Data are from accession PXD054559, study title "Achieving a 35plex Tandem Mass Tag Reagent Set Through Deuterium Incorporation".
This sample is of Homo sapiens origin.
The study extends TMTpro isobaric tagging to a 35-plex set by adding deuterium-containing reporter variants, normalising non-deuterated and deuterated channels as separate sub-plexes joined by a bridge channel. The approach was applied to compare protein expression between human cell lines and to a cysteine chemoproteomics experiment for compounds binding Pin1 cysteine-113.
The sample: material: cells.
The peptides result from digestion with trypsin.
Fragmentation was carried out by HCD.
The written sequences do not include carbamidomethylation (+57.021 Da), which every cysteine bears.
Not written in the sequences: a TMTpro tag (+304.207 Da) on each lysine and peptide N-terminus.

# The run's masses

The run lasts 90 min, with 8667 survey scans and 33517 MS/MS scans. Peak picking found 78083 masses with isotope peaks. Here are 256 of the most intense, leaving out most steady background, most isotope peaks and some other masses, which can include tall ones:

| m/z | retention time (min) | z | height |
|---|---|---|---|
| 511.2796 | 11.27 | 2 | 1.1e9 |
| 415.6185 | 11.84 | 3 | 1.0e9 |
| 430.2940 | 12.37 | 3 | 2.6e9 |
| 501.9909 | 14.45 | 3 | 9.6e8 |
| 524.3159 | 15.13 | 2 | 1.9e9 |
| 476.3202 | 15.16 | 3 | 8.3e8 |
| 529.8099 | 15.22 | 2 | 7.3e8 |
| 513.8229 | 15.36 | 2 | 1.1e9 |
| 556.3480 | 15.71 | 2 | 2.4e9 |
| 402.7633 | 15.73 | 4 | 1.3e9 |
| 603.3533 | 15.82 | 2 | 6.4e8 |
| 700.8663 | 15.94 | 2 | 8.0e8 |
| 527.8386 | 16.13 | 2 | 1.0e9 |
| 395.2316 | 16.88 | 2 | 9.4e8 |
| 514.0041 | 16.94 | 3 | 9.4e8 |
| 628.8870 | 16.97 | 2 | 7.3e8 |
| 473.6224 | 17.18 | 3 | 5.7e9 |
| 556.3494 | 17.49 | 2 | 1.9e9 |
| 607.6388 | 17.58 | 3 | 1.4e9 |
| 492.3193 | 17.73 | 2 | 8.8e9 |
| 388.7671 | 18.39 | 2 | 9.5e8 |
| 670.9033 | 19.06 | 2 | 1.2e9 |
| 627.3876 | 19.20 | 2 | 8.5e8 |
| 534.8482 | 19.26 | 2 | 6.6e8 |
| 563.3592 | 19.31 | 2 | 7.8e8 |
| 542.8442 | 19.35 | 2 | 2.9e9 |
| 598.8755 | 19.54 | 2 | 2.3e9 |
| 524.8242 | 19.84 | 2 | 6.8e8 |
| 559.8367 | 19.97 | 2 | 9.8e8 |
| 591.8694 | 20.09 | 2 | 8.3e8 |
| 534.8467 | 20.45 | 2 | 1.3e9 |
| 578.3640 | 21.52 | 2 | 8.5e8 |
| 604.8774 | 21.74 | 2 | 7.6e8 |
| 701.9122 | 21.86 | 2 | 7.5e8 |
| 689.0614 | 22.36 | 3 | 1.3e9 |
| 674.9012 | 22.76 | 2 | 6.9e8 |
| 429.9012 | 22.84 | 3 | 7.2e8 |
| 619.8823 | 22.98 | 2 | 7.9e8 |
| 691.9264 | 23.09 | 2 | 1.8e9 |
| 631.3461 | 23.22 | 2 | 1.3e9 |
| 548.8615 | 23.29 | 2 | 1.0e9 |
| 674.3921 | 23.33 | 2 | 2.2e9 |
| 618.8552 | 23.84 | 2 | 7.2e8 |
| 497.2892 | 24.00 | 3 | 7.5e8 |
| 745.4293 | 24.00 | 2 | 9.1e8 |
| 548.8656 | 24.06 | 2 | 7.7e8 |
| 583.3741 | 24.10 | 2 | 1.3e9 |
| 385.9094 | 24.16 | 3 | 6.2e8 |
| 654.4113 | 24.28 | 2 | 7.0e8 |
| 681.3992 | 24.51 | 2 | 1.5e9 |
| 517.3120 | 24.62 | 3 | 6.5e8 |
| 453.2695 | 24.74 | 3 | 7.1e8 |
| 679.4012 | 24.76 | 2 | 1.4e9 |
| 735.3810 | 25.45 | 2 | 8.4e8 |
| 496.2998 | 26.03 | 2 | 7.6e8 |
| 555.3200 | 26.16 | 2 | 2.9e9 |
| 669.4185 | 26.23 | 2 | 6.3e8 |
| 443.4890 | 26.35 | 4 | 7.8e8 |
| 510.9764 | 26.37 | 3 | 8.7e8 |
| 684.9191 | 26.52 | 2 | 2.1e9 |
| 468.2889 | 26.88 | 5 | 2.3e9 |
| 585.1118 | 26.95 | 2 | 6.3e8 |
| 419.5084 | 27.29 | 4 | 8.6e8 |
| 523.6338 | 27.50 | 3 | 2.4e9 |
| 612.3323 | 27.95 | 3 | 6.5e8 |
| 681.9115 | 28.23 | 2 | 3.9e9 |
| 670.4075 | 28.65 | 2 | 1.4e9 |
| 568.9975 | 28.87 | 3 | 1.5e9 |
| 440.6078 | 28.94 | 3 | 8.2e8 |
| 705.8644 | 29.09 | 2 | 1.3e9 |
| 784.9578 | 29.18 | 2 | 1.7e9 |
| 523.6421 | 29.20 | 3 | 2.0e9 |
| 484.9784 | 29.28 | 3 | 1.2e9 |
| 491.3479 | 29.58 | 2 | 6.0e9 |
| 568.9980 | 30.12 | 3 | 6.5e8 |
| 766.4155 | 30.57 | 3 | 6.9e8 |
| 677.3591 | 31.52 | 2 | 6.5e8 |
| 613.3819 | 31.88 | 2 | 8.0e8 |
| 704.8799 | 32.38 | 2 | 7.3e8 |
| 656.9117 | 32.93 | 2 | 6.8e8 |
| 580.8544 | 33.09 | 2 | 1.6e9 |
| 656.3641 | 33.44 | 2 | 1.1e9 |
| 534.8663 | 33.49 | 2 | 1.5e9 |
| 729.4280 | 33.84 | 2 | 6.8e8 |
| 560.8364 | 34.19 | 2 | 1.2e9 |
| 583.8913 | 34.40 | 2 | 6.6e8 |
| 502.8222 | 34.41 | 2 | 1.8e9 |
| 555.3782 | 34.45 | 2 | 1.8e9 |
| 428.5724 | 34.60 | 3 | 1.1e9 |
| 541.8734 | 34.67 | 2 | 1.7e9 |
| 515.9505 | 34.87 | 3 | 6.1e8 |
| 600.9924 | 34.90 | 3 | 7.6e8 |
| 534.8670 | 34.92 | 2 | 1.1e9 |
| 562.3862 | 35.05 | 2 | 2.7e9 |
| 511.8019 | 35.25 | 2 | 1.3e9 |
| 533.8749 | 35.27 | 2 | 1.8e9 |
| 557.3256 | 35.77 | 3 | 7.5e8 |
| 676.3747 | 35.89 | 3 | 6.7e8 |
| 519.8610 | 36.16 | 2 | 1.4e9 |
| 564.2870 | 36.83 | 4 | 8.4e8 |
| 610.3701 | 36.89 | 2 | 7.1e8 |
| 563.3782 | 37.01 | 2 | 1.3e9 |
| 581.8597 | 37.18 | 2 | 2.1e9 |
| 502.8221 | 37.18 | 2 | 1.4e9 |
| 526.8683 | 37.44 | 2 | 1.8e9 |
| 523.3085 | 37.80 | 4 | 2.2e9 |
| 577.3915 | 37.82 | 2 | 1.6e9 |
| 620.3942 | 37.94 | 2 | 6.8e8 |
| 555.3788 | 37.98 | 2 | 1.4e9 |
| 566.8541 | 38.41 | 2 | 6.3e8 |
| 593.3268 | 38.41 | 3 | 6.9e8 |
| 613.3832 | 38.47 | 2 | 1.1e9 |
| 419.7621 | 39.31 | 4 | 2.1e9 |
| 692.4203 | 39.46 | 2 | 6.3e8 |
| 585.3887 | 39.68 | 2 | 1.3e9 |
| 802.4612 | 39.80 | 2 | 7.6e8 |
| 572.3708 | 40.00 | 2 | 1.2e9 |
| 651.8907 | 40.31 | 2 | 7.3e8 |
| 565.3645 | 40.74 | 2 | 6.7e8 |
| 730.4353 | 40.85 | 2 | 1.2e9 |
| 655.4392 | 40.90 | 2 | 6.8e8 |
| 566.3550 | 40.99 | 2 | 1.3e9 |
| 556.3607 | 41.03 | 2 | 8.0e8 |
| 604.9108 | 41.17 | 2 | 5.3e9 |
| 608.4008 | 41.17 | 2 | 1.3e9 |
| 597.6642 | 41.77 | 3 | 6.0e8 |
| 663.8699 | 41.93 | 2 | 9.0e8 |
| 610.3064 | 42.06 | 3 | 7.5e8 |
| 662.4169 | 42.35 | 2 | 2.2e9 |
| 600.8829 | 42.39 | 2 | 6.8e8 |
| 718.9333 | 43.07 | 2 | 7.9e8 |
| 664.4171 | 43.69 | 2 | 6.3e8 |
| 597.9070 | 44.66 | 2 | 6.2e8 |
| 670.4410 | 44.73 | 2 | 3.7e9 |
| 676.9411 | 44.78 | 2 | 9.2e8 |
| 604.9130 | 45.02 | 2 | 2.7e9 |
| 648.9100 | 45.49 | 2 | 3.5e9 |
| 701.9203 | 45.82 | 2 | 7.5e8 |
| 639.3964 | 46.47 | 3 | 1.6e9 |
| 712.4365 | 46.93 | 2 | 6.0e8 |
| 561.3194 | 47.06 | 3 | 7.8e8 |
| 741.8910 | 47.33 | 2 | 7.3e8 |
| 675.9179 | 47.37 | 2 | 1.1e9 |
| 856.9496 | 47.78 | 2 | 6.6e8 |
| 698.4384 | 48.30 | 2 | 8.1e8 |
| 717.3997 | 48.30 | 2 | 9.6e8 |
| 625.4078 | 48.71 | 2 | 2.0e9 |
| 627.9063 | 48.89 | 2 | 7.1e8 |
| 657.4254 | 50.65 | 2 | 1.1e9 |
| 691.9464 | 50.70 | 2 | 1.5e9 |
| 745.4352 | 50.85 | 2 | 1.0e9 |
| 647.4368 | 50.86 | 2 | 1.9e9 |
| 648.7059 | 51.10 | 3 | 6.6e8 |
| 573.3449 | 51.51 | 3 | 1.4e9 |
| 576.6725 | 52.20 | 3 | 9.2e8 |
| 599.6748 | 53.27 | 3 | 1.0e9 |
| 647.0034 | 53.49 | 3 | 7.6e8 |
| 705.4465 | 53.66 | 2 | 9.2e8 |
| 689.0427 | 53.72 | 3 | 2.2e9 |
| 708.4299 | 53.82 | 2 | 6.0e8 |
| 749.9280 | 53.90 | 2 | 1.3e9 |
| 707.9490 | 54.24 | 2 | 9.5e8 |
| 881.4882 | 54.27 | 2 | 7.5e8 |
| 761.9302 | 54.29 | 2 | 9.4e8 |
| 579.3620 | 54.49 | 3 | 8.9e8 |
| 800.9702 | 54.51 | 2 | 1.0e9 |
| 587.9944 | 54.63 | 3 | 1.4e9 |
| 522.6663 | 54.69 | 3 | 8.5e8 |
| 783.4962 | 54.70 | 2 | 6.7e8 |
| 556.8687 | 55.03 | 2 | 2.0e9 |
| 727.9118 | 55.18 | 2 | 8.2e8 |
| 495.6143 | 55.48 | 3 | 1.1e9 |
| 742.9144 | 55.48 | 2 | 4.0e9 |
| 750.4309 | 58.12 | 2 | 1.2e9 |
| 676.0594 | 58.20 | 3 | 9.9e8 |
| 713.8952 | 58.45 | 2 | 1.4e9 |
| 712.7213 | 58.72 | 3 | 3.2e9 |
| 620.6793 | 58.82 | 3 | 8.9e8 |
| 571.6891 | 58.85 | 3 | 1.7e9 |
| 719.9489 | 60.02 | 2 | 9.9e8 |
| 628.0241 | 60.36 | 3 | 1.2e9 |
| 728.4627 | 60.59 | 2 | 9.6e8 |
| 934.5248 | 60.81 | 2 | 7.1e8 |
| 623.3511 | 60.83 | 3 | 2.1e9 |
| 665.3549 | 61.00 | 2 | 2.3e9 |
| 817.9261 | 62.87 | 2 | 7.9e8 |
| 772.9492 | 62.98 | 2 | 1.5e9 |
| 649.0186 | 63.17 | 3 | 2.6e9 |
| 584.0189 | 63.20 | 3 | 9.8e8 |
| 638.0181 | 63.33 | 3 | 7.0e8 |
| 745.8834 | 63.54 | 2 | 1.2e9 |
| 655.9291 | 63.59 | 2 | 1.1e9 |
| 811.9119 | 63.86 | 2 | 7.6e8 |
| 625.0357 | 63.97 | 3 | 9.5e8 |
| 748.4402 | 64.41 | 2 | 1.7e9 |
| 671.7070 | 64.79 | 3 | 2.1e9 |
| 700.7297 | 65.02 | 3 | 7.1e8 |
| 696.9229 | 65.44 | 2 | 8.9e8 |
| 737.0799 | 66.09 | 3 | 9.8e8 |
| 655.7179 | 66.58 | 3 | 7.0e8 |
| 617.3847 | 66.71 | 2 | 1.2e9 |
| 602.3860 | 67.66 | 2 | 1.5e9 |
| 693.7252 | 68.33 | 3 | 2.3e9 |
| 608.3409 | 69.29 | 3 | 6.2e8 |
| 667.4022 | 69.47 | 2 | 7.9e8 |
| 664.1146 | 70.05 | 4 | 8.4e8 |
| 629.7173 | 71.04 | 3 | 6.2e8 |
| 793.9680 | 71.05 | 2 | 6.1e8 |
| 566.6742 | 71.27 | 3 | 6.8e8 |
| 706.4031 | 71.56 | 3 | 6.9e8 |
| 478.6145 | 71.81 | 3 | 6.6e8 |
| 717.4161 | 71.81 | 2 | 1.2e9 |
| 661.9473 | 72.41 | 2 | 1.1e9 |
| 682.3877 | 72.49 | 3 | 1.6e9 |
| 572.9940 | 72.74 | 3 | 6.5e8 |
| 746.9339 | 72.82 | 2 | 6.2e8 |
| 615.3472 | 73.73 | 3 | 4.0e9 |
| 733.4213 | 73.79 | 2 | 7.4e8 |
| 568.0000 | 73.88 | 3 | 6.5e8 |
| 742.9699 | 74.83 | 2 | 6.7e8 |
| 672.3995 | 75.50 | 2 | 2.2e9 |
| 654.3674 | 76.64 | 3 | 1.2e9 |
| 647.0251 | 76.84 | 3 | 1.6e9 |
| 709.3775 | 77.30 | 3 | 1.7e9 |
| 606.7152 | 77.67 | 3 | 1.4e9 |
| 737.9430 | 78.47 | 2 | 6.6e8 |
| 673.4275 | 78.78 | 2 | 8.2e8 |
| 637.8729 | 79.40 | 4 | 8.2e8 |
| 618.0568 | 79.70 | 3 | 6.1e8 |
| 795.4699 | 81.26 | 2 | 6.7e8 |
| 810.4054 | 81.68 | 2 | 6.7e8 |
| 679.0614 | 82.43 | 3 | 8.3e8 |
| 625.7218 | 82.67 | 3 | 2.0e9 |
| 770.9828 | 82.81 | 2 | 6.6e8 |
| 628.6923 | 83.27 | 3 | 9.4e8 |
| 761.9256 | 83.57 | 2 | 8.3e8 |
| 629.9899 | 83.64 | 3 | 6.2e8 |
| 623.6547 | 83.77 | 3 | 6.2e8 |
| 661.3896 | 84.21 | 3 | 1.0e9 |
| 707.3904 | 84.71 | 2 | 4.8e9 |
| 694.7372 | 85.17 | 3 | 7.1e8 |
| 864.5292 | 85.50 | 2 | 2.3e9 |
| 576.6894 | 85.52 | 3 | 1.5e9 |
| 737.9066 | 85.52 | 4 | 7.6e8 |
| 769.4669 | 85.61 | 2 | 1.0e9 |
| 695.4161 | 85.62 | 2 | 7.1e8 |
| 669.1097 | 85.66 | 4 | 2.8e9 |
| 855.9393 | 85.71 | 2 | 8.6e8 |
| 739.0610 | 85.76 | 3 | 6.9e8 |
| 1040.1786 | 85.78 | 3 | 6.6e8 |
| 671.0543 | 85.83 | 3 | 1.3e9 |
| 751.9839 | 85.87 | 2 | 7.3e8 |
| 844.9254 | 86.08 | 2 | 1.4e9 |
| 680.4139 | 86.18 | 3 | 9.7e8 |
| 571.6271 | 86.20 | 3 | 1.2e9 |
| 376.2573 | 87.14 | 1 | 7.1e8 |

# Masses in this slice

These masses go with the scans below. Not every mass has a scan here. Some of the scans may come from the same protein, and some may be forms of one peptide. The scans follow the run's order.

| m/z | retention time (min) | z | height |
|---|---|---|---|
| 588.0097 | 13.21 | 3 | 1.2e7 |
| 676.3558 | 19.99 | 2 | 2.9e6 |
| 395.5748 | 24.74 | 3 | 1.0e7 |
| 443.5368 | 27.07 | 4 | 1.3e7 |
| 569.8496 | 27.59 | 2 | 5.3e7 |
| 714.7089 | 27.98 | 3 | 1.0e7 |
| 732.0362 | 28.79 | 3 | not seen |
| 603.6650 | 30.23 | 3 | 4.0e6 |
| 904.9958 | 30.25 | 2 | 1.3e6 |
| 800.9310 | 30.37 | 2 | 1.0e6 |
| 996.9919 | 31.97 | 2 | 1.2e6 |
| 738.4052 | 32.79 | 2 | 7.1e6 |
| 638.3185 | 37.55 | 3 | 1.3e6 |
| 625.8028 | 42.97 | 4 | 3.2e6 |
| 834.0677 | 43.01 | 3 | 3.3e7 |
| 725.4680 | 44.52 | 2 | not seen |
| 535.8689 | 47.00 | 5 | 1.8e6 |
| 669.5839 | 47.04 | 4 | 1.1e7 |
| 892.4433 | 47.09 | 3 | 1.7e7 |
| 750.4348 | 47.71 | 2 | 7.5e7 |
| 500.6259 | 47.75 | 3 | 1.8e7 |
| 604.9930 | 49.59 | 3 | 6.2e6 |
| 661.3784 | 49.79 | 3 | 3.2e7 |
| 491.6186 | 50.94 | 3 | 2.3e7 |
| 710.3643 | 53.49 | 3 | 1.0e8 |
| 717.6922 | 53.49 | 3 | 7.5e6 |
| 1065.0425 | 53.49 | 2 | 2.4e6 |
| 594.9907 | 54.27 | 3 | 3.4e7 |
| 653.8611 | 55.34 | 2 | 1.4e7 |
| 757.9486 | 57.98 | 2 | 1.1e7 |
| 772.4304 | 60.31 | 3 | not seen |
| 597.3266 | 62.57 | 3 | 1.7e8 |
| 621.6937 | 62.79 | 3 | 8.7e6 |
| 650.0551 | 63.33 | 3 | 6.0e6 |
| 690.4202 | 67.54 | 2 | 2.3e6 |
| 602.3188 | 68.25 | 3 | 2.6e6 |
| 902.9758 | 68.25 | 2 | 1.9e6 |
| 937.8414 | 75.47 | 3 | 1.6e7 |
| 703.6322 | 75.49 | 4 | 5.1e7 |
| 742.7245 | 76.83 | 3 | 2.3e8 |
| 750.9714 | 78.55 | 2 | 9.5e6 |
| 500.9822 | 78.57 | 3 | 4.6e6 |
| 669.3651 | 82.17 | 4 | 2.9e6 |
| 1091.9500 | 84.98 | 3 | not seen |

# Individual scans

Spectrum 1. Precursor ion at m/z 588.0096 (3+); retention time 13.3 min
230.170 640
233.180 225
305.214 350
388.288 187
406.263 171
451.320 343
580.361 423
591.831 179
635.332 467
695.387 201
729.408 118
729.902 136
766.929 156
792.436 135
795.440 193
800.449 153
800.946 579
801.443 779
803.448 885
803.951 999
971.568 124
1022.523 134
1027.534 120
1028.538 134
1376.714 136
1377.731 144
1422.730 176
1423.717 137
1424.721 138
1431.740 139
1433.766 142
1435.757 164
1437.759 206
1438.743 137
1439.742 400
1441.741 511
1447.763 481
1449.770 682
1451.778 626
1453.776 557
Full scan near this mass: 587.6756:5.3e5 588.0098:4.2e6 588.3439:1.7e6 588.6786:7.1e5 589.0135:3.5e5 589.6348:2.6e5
Call: TNDKDEK - 90%
Protein: Serrate RNA effector molecule homolog (SRRT, Q9BXP5)
Ions assigned:
305.21 intact tag
406.26 b1
451.32 y1
580.36 y2
591.83 b5++
635.33 b3
695.39 y3

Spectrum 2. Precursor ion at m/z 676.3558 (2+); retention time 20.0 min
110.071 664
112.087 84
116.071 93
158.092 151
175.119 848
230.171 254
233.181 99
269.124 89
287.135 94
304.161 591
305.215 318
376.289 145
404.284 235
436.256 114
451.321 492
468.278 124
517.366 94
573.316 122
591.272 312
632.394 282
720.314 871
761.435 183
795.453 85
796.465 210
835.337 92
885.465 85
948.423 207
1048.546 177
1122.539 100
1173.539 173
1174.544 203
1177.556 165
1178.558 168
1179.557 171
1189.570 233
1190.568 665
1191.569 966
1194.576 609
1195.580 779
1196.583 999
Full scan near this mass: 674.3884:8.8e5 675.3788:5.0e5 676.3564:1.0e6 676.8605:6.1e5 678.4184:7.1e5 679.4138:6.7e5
Call: VLDETGEER - 99%
Protein: HBS1-like protein (HBS1L, Q9Y450)
Ions assigned:
112.09 immonium R-NH3
158.09 y1-NH3
175.12 y1
287.14 y2-NH3
304.16 y2
305.22 intact tag
376.29 a1
404.28 b1
517.37 b2
591.27 y5
632.39 b3
720.31 y6
761.44 b4
835.34 y7
948.42 y8
1048.55 b7

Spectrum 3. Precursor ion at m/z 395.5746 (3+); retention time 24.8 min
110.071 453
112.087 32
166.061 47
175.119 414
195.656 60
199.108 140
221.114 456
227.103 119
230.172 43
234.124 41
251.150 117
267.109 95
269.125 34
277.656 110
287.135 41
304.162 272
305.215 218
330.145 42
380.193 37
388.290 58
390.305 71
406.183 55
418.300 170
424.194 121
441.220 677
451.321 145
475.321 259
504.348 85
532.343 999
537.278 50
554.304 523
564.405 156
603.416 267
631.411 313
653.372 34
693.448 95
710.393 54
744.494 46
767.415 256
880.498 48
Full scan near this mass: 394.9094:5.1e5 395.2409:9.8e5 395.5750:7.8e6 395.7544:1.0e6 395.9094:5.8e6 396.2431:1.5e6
Call: LGGVLHER - 99%
Protein: Microtubule-actin cross-linking factor 1, isoforms 1/2/3/4/5 (MACF1, Q9UPN3)
Ions assigned:
110.07 immonium H
112.09 immonium R-NH3
175.12 y1
221.11 y3++
251.15 LH internal
267.11 HE internal
277.66 y4++
287.14 y2-NH3
304.16 y2
305.22 intact tag
380.19 LHE internal
390.31 a1
418.30 b1
424.19 y3-NH3
441.22 y3
475.32 b2
504.35 a3
532.34 b3
537.28 y4-NH3
554.30 y4
603.42 a4
631.41 b4
653.37 y5
710.39 y6
744.49 b5
767.42 y7

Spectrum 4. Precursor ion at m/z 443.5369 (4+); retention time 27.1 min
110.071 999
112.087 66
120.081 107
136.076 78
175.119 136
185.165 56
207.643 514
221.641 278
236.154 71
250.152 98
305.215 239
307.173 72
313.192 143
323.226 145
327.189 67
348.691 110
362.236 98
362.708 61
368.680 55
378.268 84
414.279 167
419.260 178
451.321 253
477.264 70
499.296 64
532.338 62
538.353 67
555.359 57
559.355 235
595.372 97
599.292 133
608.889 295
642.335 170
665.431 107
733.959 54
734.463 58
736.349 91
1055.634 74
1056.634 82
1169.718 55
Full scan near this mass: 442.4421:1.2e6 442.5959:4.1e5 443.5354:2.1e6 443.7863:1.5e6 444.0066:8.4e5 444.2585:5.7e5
Call: HLVVRPGLGSK - 99%
Protein: Chromodomain-helicase-DNA-binding protein 4 (CHD4, Q14839) (or a close relative)
Ions assigned:
110.07 immonium H
112.09 immonium R-NH3
221.64 b1++
305.22 intact tag
414.28 a1
451.32 y1
532.34 b7++
538.35 y2
555.36 b2
559.36 y8++
595.37 y3
608.89 y9++
665.43 y10++

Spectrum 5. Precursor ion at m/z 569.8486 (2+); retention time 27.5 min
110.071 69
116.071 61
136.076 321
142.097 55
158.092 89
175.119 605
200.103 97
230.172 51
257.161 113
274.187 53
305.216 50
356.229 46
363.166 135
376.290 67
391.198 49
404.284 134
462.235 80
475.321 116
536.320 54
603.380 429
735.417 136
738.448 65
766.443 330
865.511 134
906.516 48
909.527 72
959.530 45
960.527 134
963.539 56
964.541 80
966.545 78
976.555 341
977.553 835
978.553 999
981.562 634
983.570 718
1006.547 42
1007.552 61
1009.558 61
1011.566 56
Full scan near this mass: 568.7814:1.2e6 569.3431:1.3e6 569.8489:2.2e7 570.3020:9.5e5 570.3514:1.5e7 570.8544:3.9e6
Call: VAQYVVR - 99%
Protein: Chromodomain-helicase-DNA-binding protein 4 (CHD4, Q14839) (or a close relative)
Ions assigned:
136.08 immonium Y
158.09 y1-NH3
175.12 y1
257.16 y2-NH3
274.19 y2
305.22 intact tag
356.23 y3-NH3
363.17 AQY internal
376.29 a1
391.20 QYV internal
404.28 b1
462.24 AQYV internal
475.32 b2
536.32 y4
603.38 b3
735.42 y6
738.45 a4
766.44 b4
865.51 b5

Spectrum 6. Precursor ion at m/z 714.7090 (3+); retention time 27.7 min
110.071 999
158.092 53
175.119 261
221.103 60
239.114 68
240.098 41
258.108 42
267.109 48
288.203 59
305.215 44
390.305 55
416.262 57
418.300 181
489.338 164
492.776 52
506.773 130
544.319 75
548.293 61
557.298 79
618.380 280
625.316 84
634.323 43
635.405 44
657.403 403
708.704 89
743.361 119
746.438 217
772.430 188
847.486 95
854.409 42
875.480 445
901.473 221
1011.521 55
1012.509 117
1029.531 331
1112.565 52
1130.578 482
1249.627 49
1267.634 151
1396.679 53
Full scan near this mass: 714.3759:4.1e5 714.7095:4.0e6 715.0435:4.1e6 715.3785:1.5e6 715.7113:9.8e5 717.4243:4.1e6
Call: IAEQEHTQEDLQQLR - 99%
Protein: Microtubule-actin cross-linking factor 1, isoforms 1/2/3/4/5 (MACF1, Q9UPN3)
Ions assigned:
110.07 immonium H
158.09 y1-NH3
175.12 y1
221.10 HT-H2O internal
239.11 HT internal
240.10 EQ-H2O internal
258.11 EQ internal
267.11 EH internal
288.20 y2
305.22 intact tag
390.31 a1
416.26 y3
418.30 b1
489.34 b2
506.77 b6++
544.32 y4
548.29 b7-H2O++
557.30 b7++
618.38 b3
625.32 y10-H2O++
634.32 y10++
657.40 y5
708.70 precursor-H2O+++
743.36 b10++
746.44 b4
772.43 y6
847.49 a5
854.41 y14-NH3++
875.48 b5
901.47 y7
1011.52 y8-H2O
1012.51 y8-NH3
1029.53 y8
1112.57 y9-H2O
1130.58 y9
1249.63 y10-H2O
1267.63 y10
1396.68 y11

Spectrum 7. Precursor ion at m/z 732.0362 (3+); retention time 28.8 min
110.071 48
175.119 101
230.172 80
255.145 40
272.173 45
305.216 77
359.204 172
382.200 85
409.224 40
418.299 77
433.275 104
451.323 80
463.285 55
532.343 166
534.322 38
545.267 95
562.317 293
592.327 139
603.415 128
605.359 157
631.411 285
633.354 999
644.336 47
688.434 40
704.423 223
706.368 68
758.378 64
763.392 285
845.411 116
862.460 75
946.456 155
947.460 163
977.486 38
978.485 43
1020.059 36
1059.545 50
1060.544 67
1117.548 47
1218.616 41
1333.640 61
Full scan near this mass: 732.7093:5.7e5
Call: GTENGVN[+0.9840]GTLTSNVADSPR - 98%
Protein: Translocating chain-associated membrane protein 1 (TRAM1, Q15629)
Ions assigned:
175.12 y1
255.15 y2-NH3
272.17 y2
305.22 intact tag
359.20 y3
463.29 b2
545.27 y5
592.33 b3
644.34 y6
706.37 b4
758.38 y7
763.39 b5
845.41 y8
862.46 b6
946.46 y9
947.46 y9 isotope
977.49 b7
978.49 b7 isotope
1059.55 y10
1060.54 y10 isotope
1117.55 b9-H2O

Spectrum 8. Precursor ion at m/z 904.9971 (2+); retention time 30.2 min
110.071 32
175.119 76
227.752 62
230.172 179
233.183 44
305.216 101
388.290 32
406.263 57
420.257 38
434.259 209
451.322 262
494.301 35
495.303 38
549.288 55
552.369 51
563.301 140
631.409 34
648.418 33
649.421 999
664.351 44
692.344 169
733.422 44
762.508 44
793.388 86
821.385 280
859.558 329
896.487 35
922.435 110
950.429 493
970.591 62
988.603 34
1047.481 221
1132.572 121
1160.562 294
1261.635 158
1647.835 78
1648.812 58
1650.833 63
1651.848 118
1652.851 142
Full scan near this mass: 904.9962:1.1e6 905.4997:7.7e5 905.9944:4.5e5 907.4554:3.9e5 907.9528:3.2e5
Call: EEEEEPLPTK - 99%
Protein: Anthrax toxin receptor 2 (ANTXR2, P58335)
Ions assigned:
305.22 intact tag
406.26 a1
434.26 b1
451.32 y1
552.37 y2
563.30 b2
631.41 y3-H2O
649.42 y3
664.35 a3
692.34 b3
762.51 y4
793.39 a4
821.39 b4
859.56 y5
896.49 precursor-NH3++
922.44 a5
950.43 b5
970.59 y6-H2O
988.60 y6
1047.48 b6
1132.57 a7
1160.56 b7

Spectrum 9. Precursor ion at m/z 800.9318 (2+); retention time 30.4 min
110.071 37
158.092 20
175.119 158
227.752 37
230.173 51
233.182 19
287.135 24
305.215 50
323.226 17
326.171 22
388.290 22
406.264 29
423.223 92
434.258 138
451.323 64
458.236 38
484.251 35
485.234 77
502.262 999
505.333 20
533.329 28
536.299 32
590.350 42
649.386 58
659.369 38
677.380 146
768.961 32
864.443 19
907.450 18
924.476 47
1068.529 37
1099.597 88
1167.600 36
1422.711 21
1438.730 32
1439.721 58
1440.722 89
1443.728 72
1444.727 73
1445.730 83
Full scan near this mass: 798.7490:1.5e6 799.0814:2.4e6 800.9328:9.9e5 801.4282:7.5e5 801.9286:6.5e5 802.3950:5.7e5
Call: EVGSPPLDPTER - 99%
Protein: KIF-binding protein (KIFBP, Q96EK5)
Ions assigned:
158.09 y1-NH3
175.12 y1
287.14 y2-NH3
305.22 intact tag
326.17 PLD internal
406.26 a1
423.22 PPLD internal
434.26 b1
484.25 y4-H2O
485.23 y4-NH3
502.26 y4
505.33 a2
533.33 b2
590.35 b3
649.39 a4
659.37 b4-H2O
677.38 b4
907.45 y8-NH3
924.48 y8
1068.53 y10
1099.60 b8
1167.60 y11

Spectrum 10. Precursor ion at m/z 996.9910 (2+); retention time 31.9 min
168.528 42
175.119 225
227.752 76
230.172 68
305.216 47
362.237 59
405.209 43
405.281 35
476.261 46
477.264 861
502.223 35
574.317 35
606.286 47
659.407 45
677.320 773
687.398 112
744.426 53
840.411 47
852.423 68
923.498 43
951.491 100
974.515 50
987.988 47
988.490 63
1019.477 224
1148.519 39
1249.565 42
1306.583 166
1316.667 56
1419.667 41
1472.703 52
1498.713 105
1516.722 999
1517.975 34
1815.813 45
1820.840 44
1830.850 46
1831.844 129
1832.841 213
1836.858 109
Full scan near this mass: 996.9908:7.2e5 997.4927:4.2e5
Call: GDPLGTEGGLDASNTER - 99%
Protein: Receptor-type tyrosine-protein phosphatase eta (PTPRJ, Q12913)
Ions assigned:
175.12 y1
305.22 intact tag
362.24 b1
405.21 y3
477.26 b2
502.22 y4-NH3
574.32 b3
606.29 y5
659.41 a4
677.32 y6
687.40 b4
744.43 b5
974.52 b7
987.99 precursor-H2O++
988.49 precursor-NH3++
1019.48 y10
1148.52 y11
1249.57 y12
1306.58 y13
1316.67 b11
1419.67 y14
1498.71 y15-H2O
1516.72 y15

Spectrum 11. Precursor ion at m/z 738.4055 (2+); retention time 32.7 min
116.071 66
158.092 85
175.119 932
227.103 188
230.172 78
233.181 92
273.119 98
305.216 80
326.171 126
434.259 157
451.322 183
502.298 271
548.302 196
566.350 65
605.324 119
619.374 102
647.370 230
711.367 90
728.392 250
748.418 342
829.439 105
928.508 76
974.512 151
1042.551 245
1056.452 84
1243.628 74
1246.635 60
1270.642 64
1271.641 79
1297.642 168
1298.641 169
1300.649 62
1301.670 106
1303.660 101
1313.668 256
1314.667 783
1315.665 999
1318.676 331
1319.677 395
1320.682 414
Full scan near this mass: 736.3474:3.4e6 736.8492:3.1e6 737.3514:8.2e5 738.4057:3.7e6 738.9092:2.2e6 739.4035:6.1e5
Call: ENVTPEVLDR - 99%
Protein: Glutamate-rich protein 5 (ERICH5, Q6P6B1)
Ions assigned:
158.09 y1-NH3
175.12 y1
227.10 PE internal
273.12 y2-NH3
305.22 intact tag
326.17 PEV internal
434.26 b1
502.30 y4
548.30 b2
619.37 a3
647.37 b3
711.37 y6-NH3
728.39 y6
748.42 b4
829.44 y7
928.51 y8
974.51 b6
1042.55 y9

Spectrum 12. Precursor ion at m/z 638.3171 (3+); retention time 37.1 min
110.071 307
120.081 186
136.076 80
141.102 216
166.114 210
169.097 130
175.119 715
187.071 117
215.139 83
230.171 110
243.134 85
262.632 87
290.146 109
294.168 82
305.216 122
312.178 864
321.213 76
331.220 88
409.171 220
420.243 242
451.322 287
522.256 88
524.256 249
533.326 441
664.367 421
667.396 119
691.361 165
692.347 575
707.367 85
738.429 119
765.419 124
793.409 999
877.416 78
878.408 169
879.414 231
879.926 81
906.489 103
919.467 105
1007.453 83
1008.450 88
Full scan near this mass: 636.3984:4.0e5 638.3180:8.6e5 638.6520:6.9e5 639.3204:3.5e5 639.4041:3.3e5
Call: DIMEIEGEPAPDHR - 99%
Protein: Microtubule-actin cross-linking factor 1, isoforms 1/2/3/4/5 (MACF1, Q9UPN3)
Ions assigned:
110.07 immonium H
141.10 PA-CO internal
169.10 PA internal
175.12 y1
187.07 EG internal
215.14 EI-CO internal
243.13 EI internal
262.63 y4++
294.17 y2-H2O
305.22 intact tag
312.18 y2
420.24 b1
524.26 y4
533.33 b2
664.37 b3
692.35 y6
793.41 b4
878.41 y8
906.49 b5
1007.45 y9
1008.45 y9 isotope

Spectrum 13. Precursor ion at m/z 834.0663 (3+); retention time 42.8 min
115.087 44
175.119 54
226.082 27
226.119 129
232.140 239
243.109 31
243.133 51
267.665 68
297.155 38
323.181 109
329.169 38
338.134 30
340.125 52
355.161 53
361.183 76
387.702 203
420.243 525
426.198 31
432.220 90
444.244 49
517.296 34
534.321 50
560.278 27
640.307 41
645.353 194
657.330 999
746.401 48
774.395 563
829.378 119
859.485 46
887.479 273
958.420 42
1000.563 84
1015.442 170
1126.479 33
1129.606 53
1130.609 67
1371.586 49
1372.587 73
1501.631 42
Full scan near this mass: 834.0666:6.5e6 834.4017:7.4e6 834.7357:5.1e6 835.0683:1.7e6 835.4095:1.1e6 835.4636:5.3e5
Call: DPQELLEGGNQGEGDPQAEGR - 99%
Protein: Protein phosphatase 1F (PPM1F, P49593)
Ions assigned:
175.12 y1
226.12 PQ internal
232.14 y2
243.11 NQ internal
243.13 EL internal
297.16 PQA internal
329.17 y6++
355.16 PQE internal
361.18 y3
420.24 b1
426.20 PQAE internal
432.22 y4
517.30 b2
560.28 y5
640.31 y6-NH3
645.35 b3
657.33 y6
746.40 a4
774.40 b4
829.38 y8
859.49 a5
887.48 b5
958.42 y9
1000.56 b6
1015.44 y10
1126.48 y11-NH3
1129.61 b7
1130.61 b7 isotope
1371.59 y14
1372.59 y14 isotope

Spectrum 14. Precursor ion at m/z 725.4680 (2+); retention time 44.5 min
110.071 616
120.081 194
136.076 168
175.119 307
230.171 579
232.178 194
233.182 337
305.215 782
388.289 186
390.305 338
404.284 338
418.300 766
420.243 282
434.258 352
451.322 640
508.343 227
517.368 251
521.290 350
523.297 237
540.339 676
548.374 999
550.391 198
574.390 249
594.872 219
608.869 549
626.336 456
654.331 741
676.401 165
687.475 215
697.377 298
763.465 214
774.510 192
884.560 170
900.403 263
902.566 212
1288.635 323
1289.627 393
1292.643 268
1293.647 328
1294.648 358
Call: LVGISQPK - 99%
Protein: Receptor-type tyrosine-protein phosphatase eta (PTPRJ, Q12913)
Ions assigned:
305.22 intact tag
390.31 a1
418.30 b1
451.32 y1
517.37 b2
548.37 y2
574.39 b3
687.48 b4
763.47 y4
774.51 b5
884.56 b6-H2O
902.57 b6

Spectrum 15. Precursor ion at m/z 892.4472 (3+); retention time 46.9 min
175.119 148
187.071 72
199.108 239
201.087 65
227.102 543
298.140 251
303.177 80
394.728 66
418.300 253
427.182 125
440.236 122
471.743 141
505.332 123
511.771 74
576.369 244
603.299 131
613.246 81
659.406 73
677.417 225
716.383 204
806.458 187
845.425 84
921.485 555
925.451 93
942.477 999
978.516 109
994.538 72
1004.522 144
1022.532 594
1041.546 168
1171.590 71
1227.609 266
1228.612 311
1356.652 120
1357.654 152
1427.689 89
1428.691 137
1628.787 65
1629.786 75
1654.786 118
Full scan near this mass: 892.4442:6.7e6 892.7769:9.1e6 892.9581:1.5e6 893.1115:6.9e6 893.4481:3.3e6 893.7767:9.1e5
Call: ISATEDTPEAEGEVPELYHQR - 99%
Protein: KIF-binding protein (KIFBP, Q96EK5)
Ions assigned:
175.12 y1
187.07 EG internal
199.11 TP internal
201.09 EA internal
227.10 PE internal
298.14 PEA internal
303.18 y2
418.30 b1
427.18 PEAE internal
440.24 y3
471.74 y7++
505.33 b2
576.37 b3
603.30 y4
613.25 PEAEGE internal
659.41 b4-H2O
677.42 b4
716.38 y5
806.46 b5
845.43 y6
921.49 b6
925.45 y7-NH3
942.48 y7
994.54 a7
1004.52 b7-H2O
1022.53 b7
1041.55 y8
1227.61 y10
1228.61 y10 isotope
1356.65 y11
1357.65 y11 isotope
1427.69 y12
1428.69 y12 isotope

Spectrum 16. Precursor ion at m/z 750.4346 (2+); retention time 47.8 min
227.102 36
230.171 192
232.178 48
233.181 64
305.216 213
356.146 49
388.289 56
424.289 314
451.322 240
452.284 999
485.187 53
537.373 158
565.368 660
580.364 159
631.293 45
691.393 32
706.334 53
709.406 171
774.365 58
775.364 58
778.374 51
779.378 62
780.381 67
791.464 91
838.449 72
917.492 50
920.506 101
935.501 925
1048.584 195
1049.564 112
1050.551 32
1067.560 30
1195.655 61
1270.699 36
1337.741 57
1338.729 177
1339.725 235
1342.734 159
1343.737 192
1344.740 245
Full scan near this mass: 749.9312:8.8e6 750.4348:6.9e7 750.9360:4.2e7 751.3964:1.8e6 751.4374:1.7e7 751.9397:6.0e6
Call: FLPEEEK - 99%
Protein: KIF-binding protein (KIFBP, Q96EK5)
Ions assigned:
227.10 PE internal
305.22 intact tag
356.15 PEE internal
424.29 a1
451.32 y1
452.28 b1
485.19 PEEE internal
537.37 a2
565.37 b2
580.36 y2
691.39 y3-H2O
709.41 y3
791.46 b4
838.45 y4
917.49 y5-H2O
920.51 b5
935.50 y5
1048.58 y6

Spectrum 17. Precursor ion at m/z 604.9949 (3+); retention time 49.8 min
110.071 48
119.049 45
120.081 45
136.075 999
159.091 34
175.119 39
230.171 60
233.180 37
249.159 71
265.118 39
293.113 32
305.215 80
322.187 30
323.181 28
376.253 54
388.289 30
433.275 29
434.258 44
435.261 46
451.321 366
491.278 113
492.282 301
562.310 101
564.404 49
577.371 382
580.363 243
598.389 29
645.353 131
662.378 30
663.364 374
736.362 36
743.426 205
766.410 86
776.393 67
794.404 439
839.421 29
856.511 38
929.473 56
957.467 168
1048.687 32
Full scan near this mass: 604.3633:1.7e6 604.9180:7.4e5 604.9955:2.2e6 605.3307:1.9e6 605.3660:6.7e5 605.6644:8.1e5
Call: AGETMYLYEK - 99%
Protein: Protein ECT2 (ECT2, Q9H8V3)
Ions assigned:
136.08 immonium Y
265.12 YE-CO internal
293.11 YE internal
305.22 intact tag
376.25 b1
433.28 b2
451.32 y1
580.36 y2
645.35 b4-H2O
663.36 b4
743.43 y3
766.41 a5
776.39 b5-H2O
794.40 b5
856.51 y4
929.47 a6
957.47 b6

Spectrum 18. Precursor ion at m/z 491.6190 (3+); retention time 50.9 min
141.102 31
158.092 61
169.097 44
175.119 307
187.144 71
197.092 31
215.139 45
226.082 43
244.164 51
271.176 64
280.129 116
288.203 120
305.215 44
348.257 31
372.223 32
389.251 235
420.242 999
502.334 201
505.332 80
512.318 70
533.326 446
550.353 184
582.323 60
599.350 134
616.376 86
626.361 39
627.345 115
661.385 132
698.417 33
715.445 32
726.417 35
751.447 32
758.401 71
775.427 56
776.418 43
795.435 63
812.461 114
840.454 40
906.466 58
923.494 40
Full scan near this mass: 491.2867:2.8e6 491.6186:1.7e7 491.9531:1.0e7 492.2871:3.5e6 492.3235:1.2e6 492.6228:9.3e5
Call: DLQN[-17.0265]VNITLR - 35%; alternatively DLQNVN[-17.0265]ITLR - 35%
Protein: Prohibitin 1 (PHB1, P35232), if the peptide is right
Ions assigned for the first candidate:
158.09 y1-NH3
169.10 N[-17.0265]V-CO internal
175.12 y1
187.14 IT-CO internal
197.09 N[-17.0265]V internal
215.14 IT internal
226.08 QN[-17.0265] internal
271.18 y2-NH3
288.20 y2
305.22 intact tag
372.22 y3-NH3
389.25 y3
420.24 b1
502.33 y4
505.33 a2
533.33 b2
599.35 y5-NH3
616.38 y5
661.39 b3
698.42 y6-NH3
715.45 y6
758.40 b4
795.44 y7-NH3
812.46 y7
923.49 y8-NH3

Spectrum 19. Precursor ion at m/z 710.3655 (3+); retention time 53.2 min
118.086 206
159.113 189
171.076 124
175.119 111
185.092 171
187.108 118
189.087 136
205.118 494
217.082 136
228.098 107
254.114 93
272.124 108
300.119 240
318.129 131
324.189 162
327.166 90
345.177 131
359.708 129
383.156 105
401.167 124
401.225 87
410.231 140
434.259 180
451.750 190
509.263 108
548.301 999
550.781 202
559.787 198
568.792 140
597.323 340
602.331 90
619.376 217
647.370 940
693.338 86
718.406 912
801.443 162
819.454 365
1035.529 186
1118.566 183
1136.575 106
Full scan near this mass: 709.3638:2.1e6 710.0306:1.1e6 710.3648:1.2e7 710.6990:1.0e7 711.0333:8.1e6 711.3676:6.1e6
Call: ENVATTDTLESTTVGTSV - 99%
Protein: Lysine--tRNA ligase (KARS1, Q15046)
Ions assigned:
118.09 y1
171.08 ST-H2O internal
187.11 y2-H2O
189.09 ST internal
205.12 y2
217.08 TD internal
300.12 TTD-H2O internal
318.13 TTD internal
345.18 y4-H2O
434.26 b1
548.30 b2
619.38 a3
647.37 b3
718.41 b4
801.44 b5-H2O
819.45 b5
1035.53 b7
1118.57 b8-H2O
1136.58 b8

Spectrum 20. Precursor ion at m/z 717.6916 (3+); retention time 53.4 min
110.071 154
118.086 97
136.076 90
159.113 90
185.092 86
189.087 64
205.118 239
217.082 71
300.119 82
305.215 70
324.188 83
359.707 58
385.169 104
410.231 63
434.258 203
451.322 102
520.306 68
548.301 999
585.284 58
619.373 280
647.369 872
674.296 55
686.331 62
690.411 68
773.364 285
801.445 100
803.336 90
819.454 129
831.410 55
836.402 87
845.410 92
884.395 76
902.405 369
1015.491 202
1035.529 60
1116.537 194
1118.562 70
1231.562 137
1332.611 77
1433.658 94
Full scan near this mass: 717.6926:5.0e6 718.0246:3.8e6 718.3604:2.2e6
Call: unassigned

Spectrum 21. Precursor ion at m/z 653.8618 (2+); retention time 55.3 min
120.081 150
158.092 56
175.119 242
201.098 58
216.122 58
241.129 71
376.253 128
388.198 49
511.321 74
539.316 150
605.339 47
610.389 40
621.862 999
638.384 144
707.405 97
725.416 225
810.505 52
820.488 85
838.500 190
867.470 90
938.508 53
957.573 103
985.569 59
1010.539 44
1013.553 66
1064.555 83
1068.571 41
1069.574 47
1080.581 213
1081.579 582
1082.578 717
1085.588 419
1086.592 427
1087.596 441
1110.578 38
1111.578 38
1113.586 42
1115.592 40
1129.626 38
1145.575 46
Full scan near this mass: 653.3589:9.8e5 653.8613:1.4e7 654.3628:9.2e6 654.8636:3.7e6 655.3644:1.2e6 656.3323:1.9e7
Call: AYVSLFM[+15.9949]R - 99%
Protein: Chromodomain-helicase-DNA-binding protein 4 (CHD4, Q14839) (or a close relative)
Ions assigned:
120.08 immonium F
158.09 y1-NH3
175.12 y1
376.25 b1
511.32 a2
539.32 b2
605.34 y5-CH4SO
610.39 a3
621.86 precursor-CH4SO++
638.38 b3
707.41 b4-H2O
725.42 b4
810.51 a5
820.49 b5-H2O
838.50 b5
867.47 y7-CH4SO
957.57 a6
985.57 b6

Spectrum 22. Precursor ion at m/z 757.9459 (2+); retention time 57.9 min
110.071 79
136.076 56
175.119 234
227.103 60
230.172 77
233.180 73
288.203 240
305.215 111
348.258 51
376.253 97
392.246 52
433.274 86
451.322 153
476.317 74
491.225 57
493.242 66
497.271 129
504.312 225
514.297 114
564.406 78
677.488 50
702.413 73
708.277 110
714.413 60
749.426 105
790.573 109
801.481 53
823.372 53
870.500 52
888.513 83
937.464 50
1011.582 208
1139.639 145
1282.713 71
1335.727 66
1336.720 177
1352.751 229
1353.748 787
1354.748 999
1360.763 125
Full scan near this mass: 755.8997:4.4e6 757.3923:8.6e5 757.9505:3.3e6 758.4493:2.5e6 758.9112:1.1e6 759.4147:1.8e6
Call: AGAPTVSLPELR - 99%
Protein: Thiosulfate:glutathione sulfurtransferase (TSTD1, Q8NFU3)
Ions assigned:
175.12 y1
288.20 y2
305.22 intact tag
348.26 a1
376.25 b1
433.27 b2
476.32 a3
497.27 y4-NH3
504.31 b3
514.30 y4
702.41 b5
714.41 y6
749.43 precursor-NH3++
801.48 b6
870.50 b7-H2O
888.51 b7
1011.58 y9
1139.64 y11

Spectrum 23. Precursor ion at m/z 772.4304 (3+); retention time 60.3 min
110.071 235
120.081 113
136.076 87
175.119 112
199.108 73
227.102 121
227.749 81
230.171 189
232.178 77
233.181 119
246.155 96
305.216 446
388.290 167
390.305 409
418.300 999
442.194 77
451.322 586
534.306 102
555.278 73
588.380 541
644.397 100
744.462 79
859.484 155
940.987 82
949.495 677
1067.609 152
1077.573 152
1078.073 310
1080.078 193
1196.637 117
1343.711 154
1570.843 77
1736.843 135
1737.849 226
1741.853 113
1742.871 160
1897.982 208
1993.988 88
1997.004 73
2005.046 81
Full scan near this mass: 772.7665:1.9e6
Call: LPETNLFETEETRK - 99%
Protein: Lysine--tRNA ligase (KARS1, Q15046)
Ions assigned:
120.08 immonium F
199.11 PE-CO internal
227.10 PE internal
305.22 intact tag
390.31 a1
418.30 b1
442.19 PETN internal
451.32 y1
534.31 y6++
555.28 PETNL internal
644.40 b3
859.48 b5
940.99 y13-NH3++
949.50 y13++
1067.61 y6
1196.64 y7
1343.71 y8
1570.84 y10
1897.98 y13

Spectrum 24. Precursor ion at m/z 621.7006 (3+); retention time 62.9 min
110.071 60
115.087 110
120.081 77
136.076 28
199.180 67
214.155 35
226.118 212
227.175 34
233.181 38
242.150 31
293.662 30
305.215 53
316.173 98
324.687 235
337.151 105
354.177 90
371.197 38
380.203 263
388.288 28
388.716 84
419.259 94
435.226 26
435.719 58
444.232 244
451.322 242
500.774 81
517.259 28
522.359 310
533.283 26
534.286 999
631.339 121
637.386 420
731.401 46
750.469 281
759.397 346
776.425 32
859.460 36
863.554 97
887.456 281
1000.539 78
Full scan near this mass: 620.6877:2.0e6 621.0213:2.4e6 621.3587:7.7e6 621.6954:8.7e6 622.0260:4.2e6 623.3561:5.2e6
Call: NDPQQLLLDAK - 99%
Protein: Unconventional myosin-Vb (MYO5B, Q9ULV0)
Ions assigned:
199.18 LL-CO internal
214.16 QL-CO internal
226.12 PQ internal
227.18 LL internal
242.15 QL internal
305.22 intact tag
354.18 PQQ internal
419.26 b1
451.32 y1
517.26 b2-NH3
522.36 y2
534.29 b2
631.34 b3
637.39 y3
731.40 a4
750.47 y4
759.40 b4
859.46 a5
863.55 y5
887.46 b5
1000.54 b6

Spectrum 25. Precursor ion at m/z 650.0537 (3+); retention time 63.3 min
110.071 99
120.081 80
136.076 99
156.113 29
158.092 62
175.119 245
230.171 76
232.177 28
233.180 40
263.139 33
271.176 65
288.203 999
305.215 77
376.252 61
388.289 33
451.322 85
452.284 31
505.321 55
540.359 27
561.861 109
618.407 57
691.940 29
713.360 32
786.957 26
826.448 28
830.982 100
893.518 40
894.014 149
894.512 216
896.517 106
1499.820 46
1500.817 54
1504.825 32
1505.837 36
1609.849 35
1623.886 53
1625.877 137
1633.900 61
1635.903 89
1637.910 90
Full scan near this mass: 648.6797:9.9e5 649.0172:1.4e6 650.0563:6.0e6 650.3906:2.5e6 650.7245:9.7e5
Call: ASGGKLIFYDLR - 99%
Protein: Lysine--tRNA ligase (KARS1, Q15046)
Ions assigned:
120.08 immonium F
136.08 immonium Y
158.09 y1-NH3
175.12 y1
271.18 y2-NH3
288.20 y2
305.22 intact tag
376.25 b1
505.32 b5++
561.86 b6++
618.41 b7++
691.94 b8++
713.36 y5
786.96 y11++
826.45 y6
830.98 b10++

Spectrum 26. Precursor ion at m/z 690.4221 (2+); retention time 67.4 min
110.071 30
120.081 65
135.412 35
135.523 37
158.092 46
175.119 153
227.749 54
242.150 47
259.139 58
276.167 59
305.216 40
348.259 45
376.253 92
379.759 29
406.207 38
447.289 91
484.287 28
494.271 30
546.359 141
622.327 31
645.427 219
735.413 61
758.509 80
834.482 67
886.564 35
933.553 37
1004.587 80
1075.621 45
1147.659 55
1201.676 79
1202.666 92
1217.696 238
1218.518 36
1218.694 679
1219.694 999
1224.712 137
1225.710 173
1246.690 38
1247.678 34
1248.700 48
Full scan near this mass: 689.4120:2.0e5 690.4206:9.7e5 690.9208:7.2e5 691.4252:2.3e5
Call: AAVVIQAFTR - 99%
Protein: Unconventional myosin-Vb (MYO5B, Q9ULV0)
Ions assigned:
120.08 immonium F
158.09 y1-NH3
175.12 y1
259.14 y2-NH3
276.17 y2
305.22 intact tag
348.26 a1
376.25 b1
406.21 y3-NH3
447.29 b2
494.27 y4
546.36 b3
622.33 y5
645.43 b4
735.41 y6
758.51 b5
834.48 y7
886.56 b6
933.55 y8
1004.59 y9

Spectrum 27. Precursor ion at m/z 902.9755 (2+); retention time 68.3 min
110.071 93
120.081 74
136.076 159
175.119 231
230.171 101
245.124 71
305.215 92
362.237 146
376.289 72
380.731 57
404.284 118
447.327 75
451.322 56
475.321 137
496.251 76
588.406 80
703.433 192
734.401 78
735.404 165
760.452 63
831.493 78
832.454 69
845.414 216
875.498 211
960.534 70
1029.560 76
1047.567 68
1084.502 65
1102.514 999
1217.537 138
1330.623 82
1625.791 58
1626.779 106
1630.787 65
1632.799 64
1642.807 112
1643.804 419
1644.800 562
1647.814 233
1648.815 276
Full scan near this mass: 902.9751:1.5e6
Call: GLIDGAESYVSFSR - 99%
Protein: Receptor-type tyrosine-protein phosphatase eta (PTPRJ, Q12913)
Ions assigned:
120.08 immonium F
136.08 immonium Y
175.12 y1
245.12 y2-NH3
305.22 intact tag
362.24 b1
447.33 a2
475.32 b2
496.25 y4
588.41 b3
703.43 b4
760.45 b5
831.49 b6
845.41 y7
960.53 b7
1029.56 b8-H2O
1047.57 b8
1084.50 y10-H2O
1102.51 y10
1217.54 y11
1330.62 y12

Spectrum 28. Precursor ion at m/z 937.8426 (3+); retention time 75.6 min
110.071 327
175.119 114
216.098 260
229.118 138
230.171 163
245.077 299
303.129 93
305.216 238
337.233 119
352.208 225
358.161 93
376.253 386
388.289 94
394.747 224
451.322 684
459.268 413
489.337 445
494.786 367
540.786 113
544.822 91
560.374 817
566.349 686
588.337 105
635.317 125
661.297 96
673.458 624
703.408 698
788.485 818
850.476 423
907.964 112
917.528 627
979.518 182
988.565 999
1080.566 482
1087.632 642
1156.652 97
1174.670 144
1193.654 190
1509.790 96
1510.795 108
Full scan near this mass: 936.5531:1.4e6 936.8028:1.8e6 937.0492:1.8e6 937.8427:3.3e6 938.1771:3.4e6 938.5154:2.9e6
Call: ALALDEAVSQSTQITEFHDK - 99%
Protein: Microtubule-actin cross-linking factor 1, isoforms 1/2/3/4/5 (MACF1, Q9UPN3)
Ions assigned:
110.07 immonium H
216.10 SQ internal
229.12 LD internal
245.08 DE internal
303.13 SQS internal
305.22 intact tag
352.21 y3++
358.16 LDE internal
376.25 b1
451.32 y1
489.34 b2
540.79 y6++
560.37 b3
566.35 y2
673.46 b4
703.41 y3
788.49 b5
850.48 y4
917.53 b6
979.52 y5
988.57 b7
1080.57 y6
1087.63 b8
1156.65 b9-H2O
1174.67 b9
1193.65 y7
1509.79 y10
1510.80 y10 isotope

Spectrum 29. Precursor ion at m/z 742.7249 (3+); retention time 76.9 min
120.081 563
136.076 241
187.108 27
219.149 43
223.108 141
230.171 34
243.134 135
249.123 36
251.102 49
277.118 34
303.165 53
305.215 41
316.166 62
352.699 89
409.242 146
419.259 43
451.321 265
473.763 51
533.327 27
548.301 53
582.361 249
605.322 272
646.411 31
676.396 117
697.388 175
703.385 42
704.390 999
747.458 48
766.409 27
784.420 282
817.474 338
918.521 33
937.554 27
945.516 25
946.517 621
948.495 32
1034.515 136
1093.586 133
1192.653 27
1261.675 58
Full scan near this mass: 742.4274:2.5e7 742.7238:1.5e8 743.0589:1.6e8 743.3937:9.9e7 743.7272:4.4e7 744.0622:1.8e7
Call: NEGVIEFVSYSDMK - 99%
Protein: Serine/arginine-rich splicing factor 4 (SRSF4, Q08170)
Ions assigned:
120.08 immonium F
136.08 immonium Y
187.11 VS internal
223.11 SY-CO internal
243.13 IE internal
249.12 EF-CO internal
251.10 SY internal
277.12 EF internal
305.22 intact tag
419.26 b1
451.32 y1
548.30 b2
582.36 y2
605.32 b3
676.40 a4
697.39 y3
704.39 b4
766.41 y4-H2O
784.42 y4
817.47 b5
918.52 a6
946.52 b6
1034.52 y6
1093.59 b7
1192.65 b8
1261.68 b9-H2O

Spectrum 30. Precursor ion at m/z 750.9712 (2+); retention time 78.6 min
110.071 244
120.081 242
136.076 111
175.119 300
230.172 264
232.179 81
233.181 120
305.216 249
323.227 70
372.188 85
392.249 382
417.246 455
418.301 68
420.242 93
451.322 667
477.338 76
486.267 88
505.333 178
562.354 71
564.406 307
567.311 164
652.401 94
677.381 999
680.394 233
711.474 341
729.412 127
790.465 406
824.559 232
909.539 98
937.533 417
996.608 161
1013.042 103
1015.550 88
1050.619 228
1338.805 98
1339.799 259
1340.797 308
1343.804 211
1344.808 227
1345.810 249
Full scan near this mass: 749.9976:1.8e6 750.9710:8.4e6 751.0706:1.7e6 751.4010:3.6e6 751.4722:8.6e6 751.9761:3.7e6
Call: SIGDIFLK - 99%
Protein: Protein ECT2 (ECT2, Q9H8V3)
Ions assigned:
120.08 immonium F
305.22 intact tag
392.25 b1
451.32 y1
477.34 a2
505.33 b2
562.35 b3
564.41 y2
677.38 b4
711.47 y3
790.47 b5
824.56 y4
909.54 a6
937.53 b6
996.61 y6
1050.62 b7

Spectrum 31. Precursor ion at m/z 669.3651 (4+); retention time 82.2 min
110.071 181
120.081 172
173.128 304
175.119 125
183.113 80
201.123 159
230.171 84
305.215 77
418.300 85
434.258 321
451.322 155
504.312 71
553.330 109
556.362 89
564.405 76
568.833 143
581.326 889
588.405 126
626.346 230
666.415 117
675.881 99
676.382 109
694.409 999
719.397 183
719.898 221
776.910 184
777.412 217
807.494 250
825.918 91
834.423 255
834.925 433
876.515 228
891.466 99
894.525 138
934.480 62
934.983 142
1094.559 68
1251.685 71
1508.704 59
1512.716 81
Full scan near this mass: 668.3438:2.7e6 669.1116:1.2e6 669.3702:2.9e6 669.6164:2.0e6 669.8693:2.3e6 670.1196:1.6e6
Call: EFLLSLDDSVDETEAVKR - 99%
Protein: Serrate RNA effector molecule homolog (SRRT, Q9BXP5)
Ions assigned:
120.08 immonium F
173.13 LS-CO internal
175.12 y1
183.11 LS-H2O internal
201.12 LS internal
305.22 intact tag
434.26 b1
504.31 y6++
553.33 a2
568.83 y7++
581.33 b2
626.35 y8++
666.42 a3
675.88 y9++
676.38 y9++ isotope
694.41 b3
719.40 y10++
719.90 y10++ isotope
776.91 y11++
777.41 y11++ isotope
807.49 b4
825.92 y12-NH3++
834.42 y12++
834.93 y12++ isotope
876.52 b5-H2O
894.53 b5
934.48 y14++
1251.69 y8

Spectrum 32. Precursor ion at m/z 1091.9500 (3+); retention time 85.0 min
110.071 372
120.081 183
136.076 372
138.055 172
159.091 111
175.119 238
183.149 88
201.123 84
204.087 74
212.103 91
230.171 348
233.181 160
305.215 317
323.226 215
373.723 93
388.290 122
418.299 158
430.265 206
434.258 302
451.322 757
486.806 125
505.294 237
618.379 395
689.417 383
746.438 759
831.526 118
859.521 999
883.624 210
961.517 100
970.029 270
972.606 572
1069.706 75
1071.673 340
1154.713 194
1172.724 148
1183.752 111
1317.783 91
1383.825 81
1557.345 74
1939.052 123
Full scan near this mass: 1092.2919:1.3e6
Call: EALAGLLVTYPNSQEAENWKK - 99%
Protein: Microtubule-actin cross-linking factor 1, isoforms 1/2/3/4/5 (MACF1, Q9UPN3)
Ions assigned:
136.08 immonium Y
159.09 immonium W
201.12 VT internal
212.10 PN internal
305.22 intact tag
434.26 b1
451.32 y1
505.29 b2
618.38 b3
689.42 b4
746.44 b5
831.53 a6
859.52 b6
883.62 y2
961.52 y11-NH3++
970.03 y11++
972.61 b7
1069.71 y3
1071.67 b8
1154.71 b9-H2O
1172.72 b9
1183.75 y4
1317.78 b10-H2O
1383.83 y6
1939.05 y11

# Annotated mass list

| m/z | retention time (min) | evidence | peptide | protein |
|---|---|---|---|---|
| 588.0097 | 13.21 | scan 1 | TNDKDEK | SRRT |
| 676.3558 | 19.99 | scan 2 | VLDETGEER | HBS1L |
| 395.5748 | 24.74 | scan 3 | LGGVLHER | MACF1 |
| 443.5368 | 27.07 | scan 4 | HLVVRPGLGSK | CHD4 (or a close relative) |
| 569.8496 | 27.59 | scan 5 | VAQYVVR | CHD4 (or a close relative) |
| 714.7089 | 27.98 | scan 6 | IAEQEHTQEDLQQLR | MACF1 |
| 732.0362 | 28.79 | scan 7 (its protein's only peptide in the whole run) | GTENGVN[+0.9840]GTLTSNVADSPR | TRAM1 (rests on one peptide) |
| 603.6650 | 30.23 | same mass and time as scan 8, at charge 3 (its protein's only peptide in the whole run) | EEEEEPLPTK | ANTXR2 (rests on one peptide) |
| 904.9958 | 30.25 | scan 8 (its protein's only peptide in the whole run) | EEEEEPLPTK | ANTXR2 (rests on one peptide) |
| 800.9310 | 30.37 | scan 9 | EVGSPPLDPTER | KIFBP |
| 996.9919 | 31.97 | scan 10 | GDPLGTEGGLDASNTER | PTPRJ |
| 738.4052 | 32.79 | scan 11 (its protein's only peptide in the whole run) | ENVTPEVLDR | ERICH5 (rests on one peptide) |
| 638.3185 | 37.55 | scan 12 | DIMEIEGEPAPDHR | MACF1 |
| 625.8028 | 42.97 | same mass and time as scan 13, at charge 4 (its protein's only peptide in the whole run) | DPQELLEGGNQGEGDPQAEGR | PPM1F (rests on one peptide) |
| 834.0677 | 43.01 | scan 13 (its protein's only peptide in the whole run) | DPQELLEGGNQGEGDPQAEGR | PPM1F (rests on one peptide) |
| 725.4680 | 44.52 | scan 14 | LVGISQPK | PTPRJ |
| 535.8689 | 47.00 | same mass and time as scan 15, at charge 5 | ISATEDTPEAEGEVPELYHQR | KIFBP |
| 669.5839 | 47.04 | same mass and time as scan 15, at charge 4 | ISATEDTPEAEGEVPELYHQR | KIFBP |
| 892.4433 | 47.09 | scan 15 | ISATEDTPEAEGEVPELYHQR | KIFBP |
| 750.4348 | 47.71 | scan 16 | FLPEEEK | KIFBP |
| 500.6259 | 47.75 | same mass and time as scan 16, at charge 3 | FLPEEEK | KIFBP |
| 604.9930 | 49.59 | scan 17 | AGETMYLYEK | ECT2 |
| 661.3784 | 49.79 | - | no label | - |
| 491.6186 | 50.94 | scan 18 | DLQN[-17.0265]VNITLR (only a guess) | PHB1, if the peptide is right |
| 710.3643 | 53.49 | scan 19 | ENVATTDTLESTTVGTSV | KARS1 |
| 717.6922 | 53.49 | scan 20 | no label | - |
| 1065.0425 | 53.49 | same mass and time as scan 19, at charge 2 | ENVATTDTLESTTVGTSV | KARS1 |
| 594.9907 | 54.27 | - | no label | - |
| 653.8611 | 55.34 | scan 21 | AYVSLFM[+15.9949]R | CHD4 (or a close relative) |
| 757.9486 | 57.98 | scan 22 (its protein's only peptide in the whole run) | AGAPTVSLPELR | TSTD1 (rests on one peptide) |
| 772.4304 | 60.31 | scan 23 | LPETNLFETEETRK | KARS1 |
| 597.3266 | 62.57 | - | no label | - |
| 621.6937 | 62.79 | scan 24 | NDPQQLLLDAK | MYO5B |
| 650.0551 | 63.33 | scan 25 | ASGGKLIFYDLR | KARS1 |
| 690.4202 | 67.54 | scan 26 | AAVVIQAFTR | MYO5B |
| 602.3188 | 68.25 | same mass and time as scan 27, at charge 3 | GLIDGAESYVSFSR | PTPRJ |
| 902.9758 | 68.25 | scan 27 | GLIDGAESYVSFSR | PTPRJ |
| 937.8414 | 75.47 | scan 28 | ALALDEAVSQSTQITEFHDK | MACF1 |
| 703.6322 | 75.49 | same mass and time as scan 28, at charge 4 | ALALDEAVSQSTQITEFHDK | MACF1 |
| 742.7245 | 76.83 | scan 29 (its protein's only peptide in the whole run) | NEGVIEFVSYSDMK | SRSF4 (rests on one peptide) |
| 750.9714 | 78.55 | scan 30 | SIGDIFLK | ECT2 |
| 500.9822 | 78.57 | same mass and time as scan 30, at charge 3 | SIGDIFLK | ECT2 |
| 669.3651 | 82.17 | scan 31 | EFLLSLDDSVDETEAVKR | SRRT |
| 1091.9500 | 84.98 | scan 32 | EALAGLLVTYPNSQEAENWKK | MACF1 |

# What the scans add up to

- Scans 1 and 31: 2 peptides of Serrate RNA effector molecule homolog (SRRT, Q9BXP5). These scans cover residues 154-171 and 302-308 of its 876 residues.
- Scans 3, 6, 12, 28 and 32: 5 peptides of Microtubule-actin cross-linking factor 1, isoforms 1/2/3/4/5 (MACF1, Q9UPN3). These scans cover residues 1091-1105, 4067-4080, 4449-4456, 4529-4549 and 5880-5899 of its 7388 residues.
- Scans 4, 5 and 21: 3 peptides of Chromodomain-helicase-DNA-binding protein 4 (CHD4, Q14839). These scans cover residues 1196-1206, 1282-1288 and 1458-1465 of its 1912 residues. Each could also come from a close relative.
- Scans 9, 15 and 16: 3 peptides of KIF-binding protein (KIFBP, Q96EK5). These scans cover residues 175-193 and 286-306 of its 621 residues.
- Scans 10, 14 and 27: 3 peptides of Receptor-type tyrosine-protein phosphatase eta (PTPRJ, Q12913). These scans cover residues 282-298, 946-959 and 1050-1057 of its 1337 residues.
- Scans 17 and 30: 2 peptides of Protein ECT2 (ECT2, Q9H8V3). These scans cover residues 347-356 and 531-538 of its 914 residues.
- Scans 19, 23 and 25: 3 peptides of Lysine--tRNA ligase (KARS1, Q15046). These scans cover residues 137-148, 408-421 and 580-597 of its 597 residues.
- Scans 24 and 26: 2 peptides of Unconventional myosin-Vb (MYO5B, Q9ULV0). These scans cover residues 838-847 and 1805-1815 of its 1848 residues.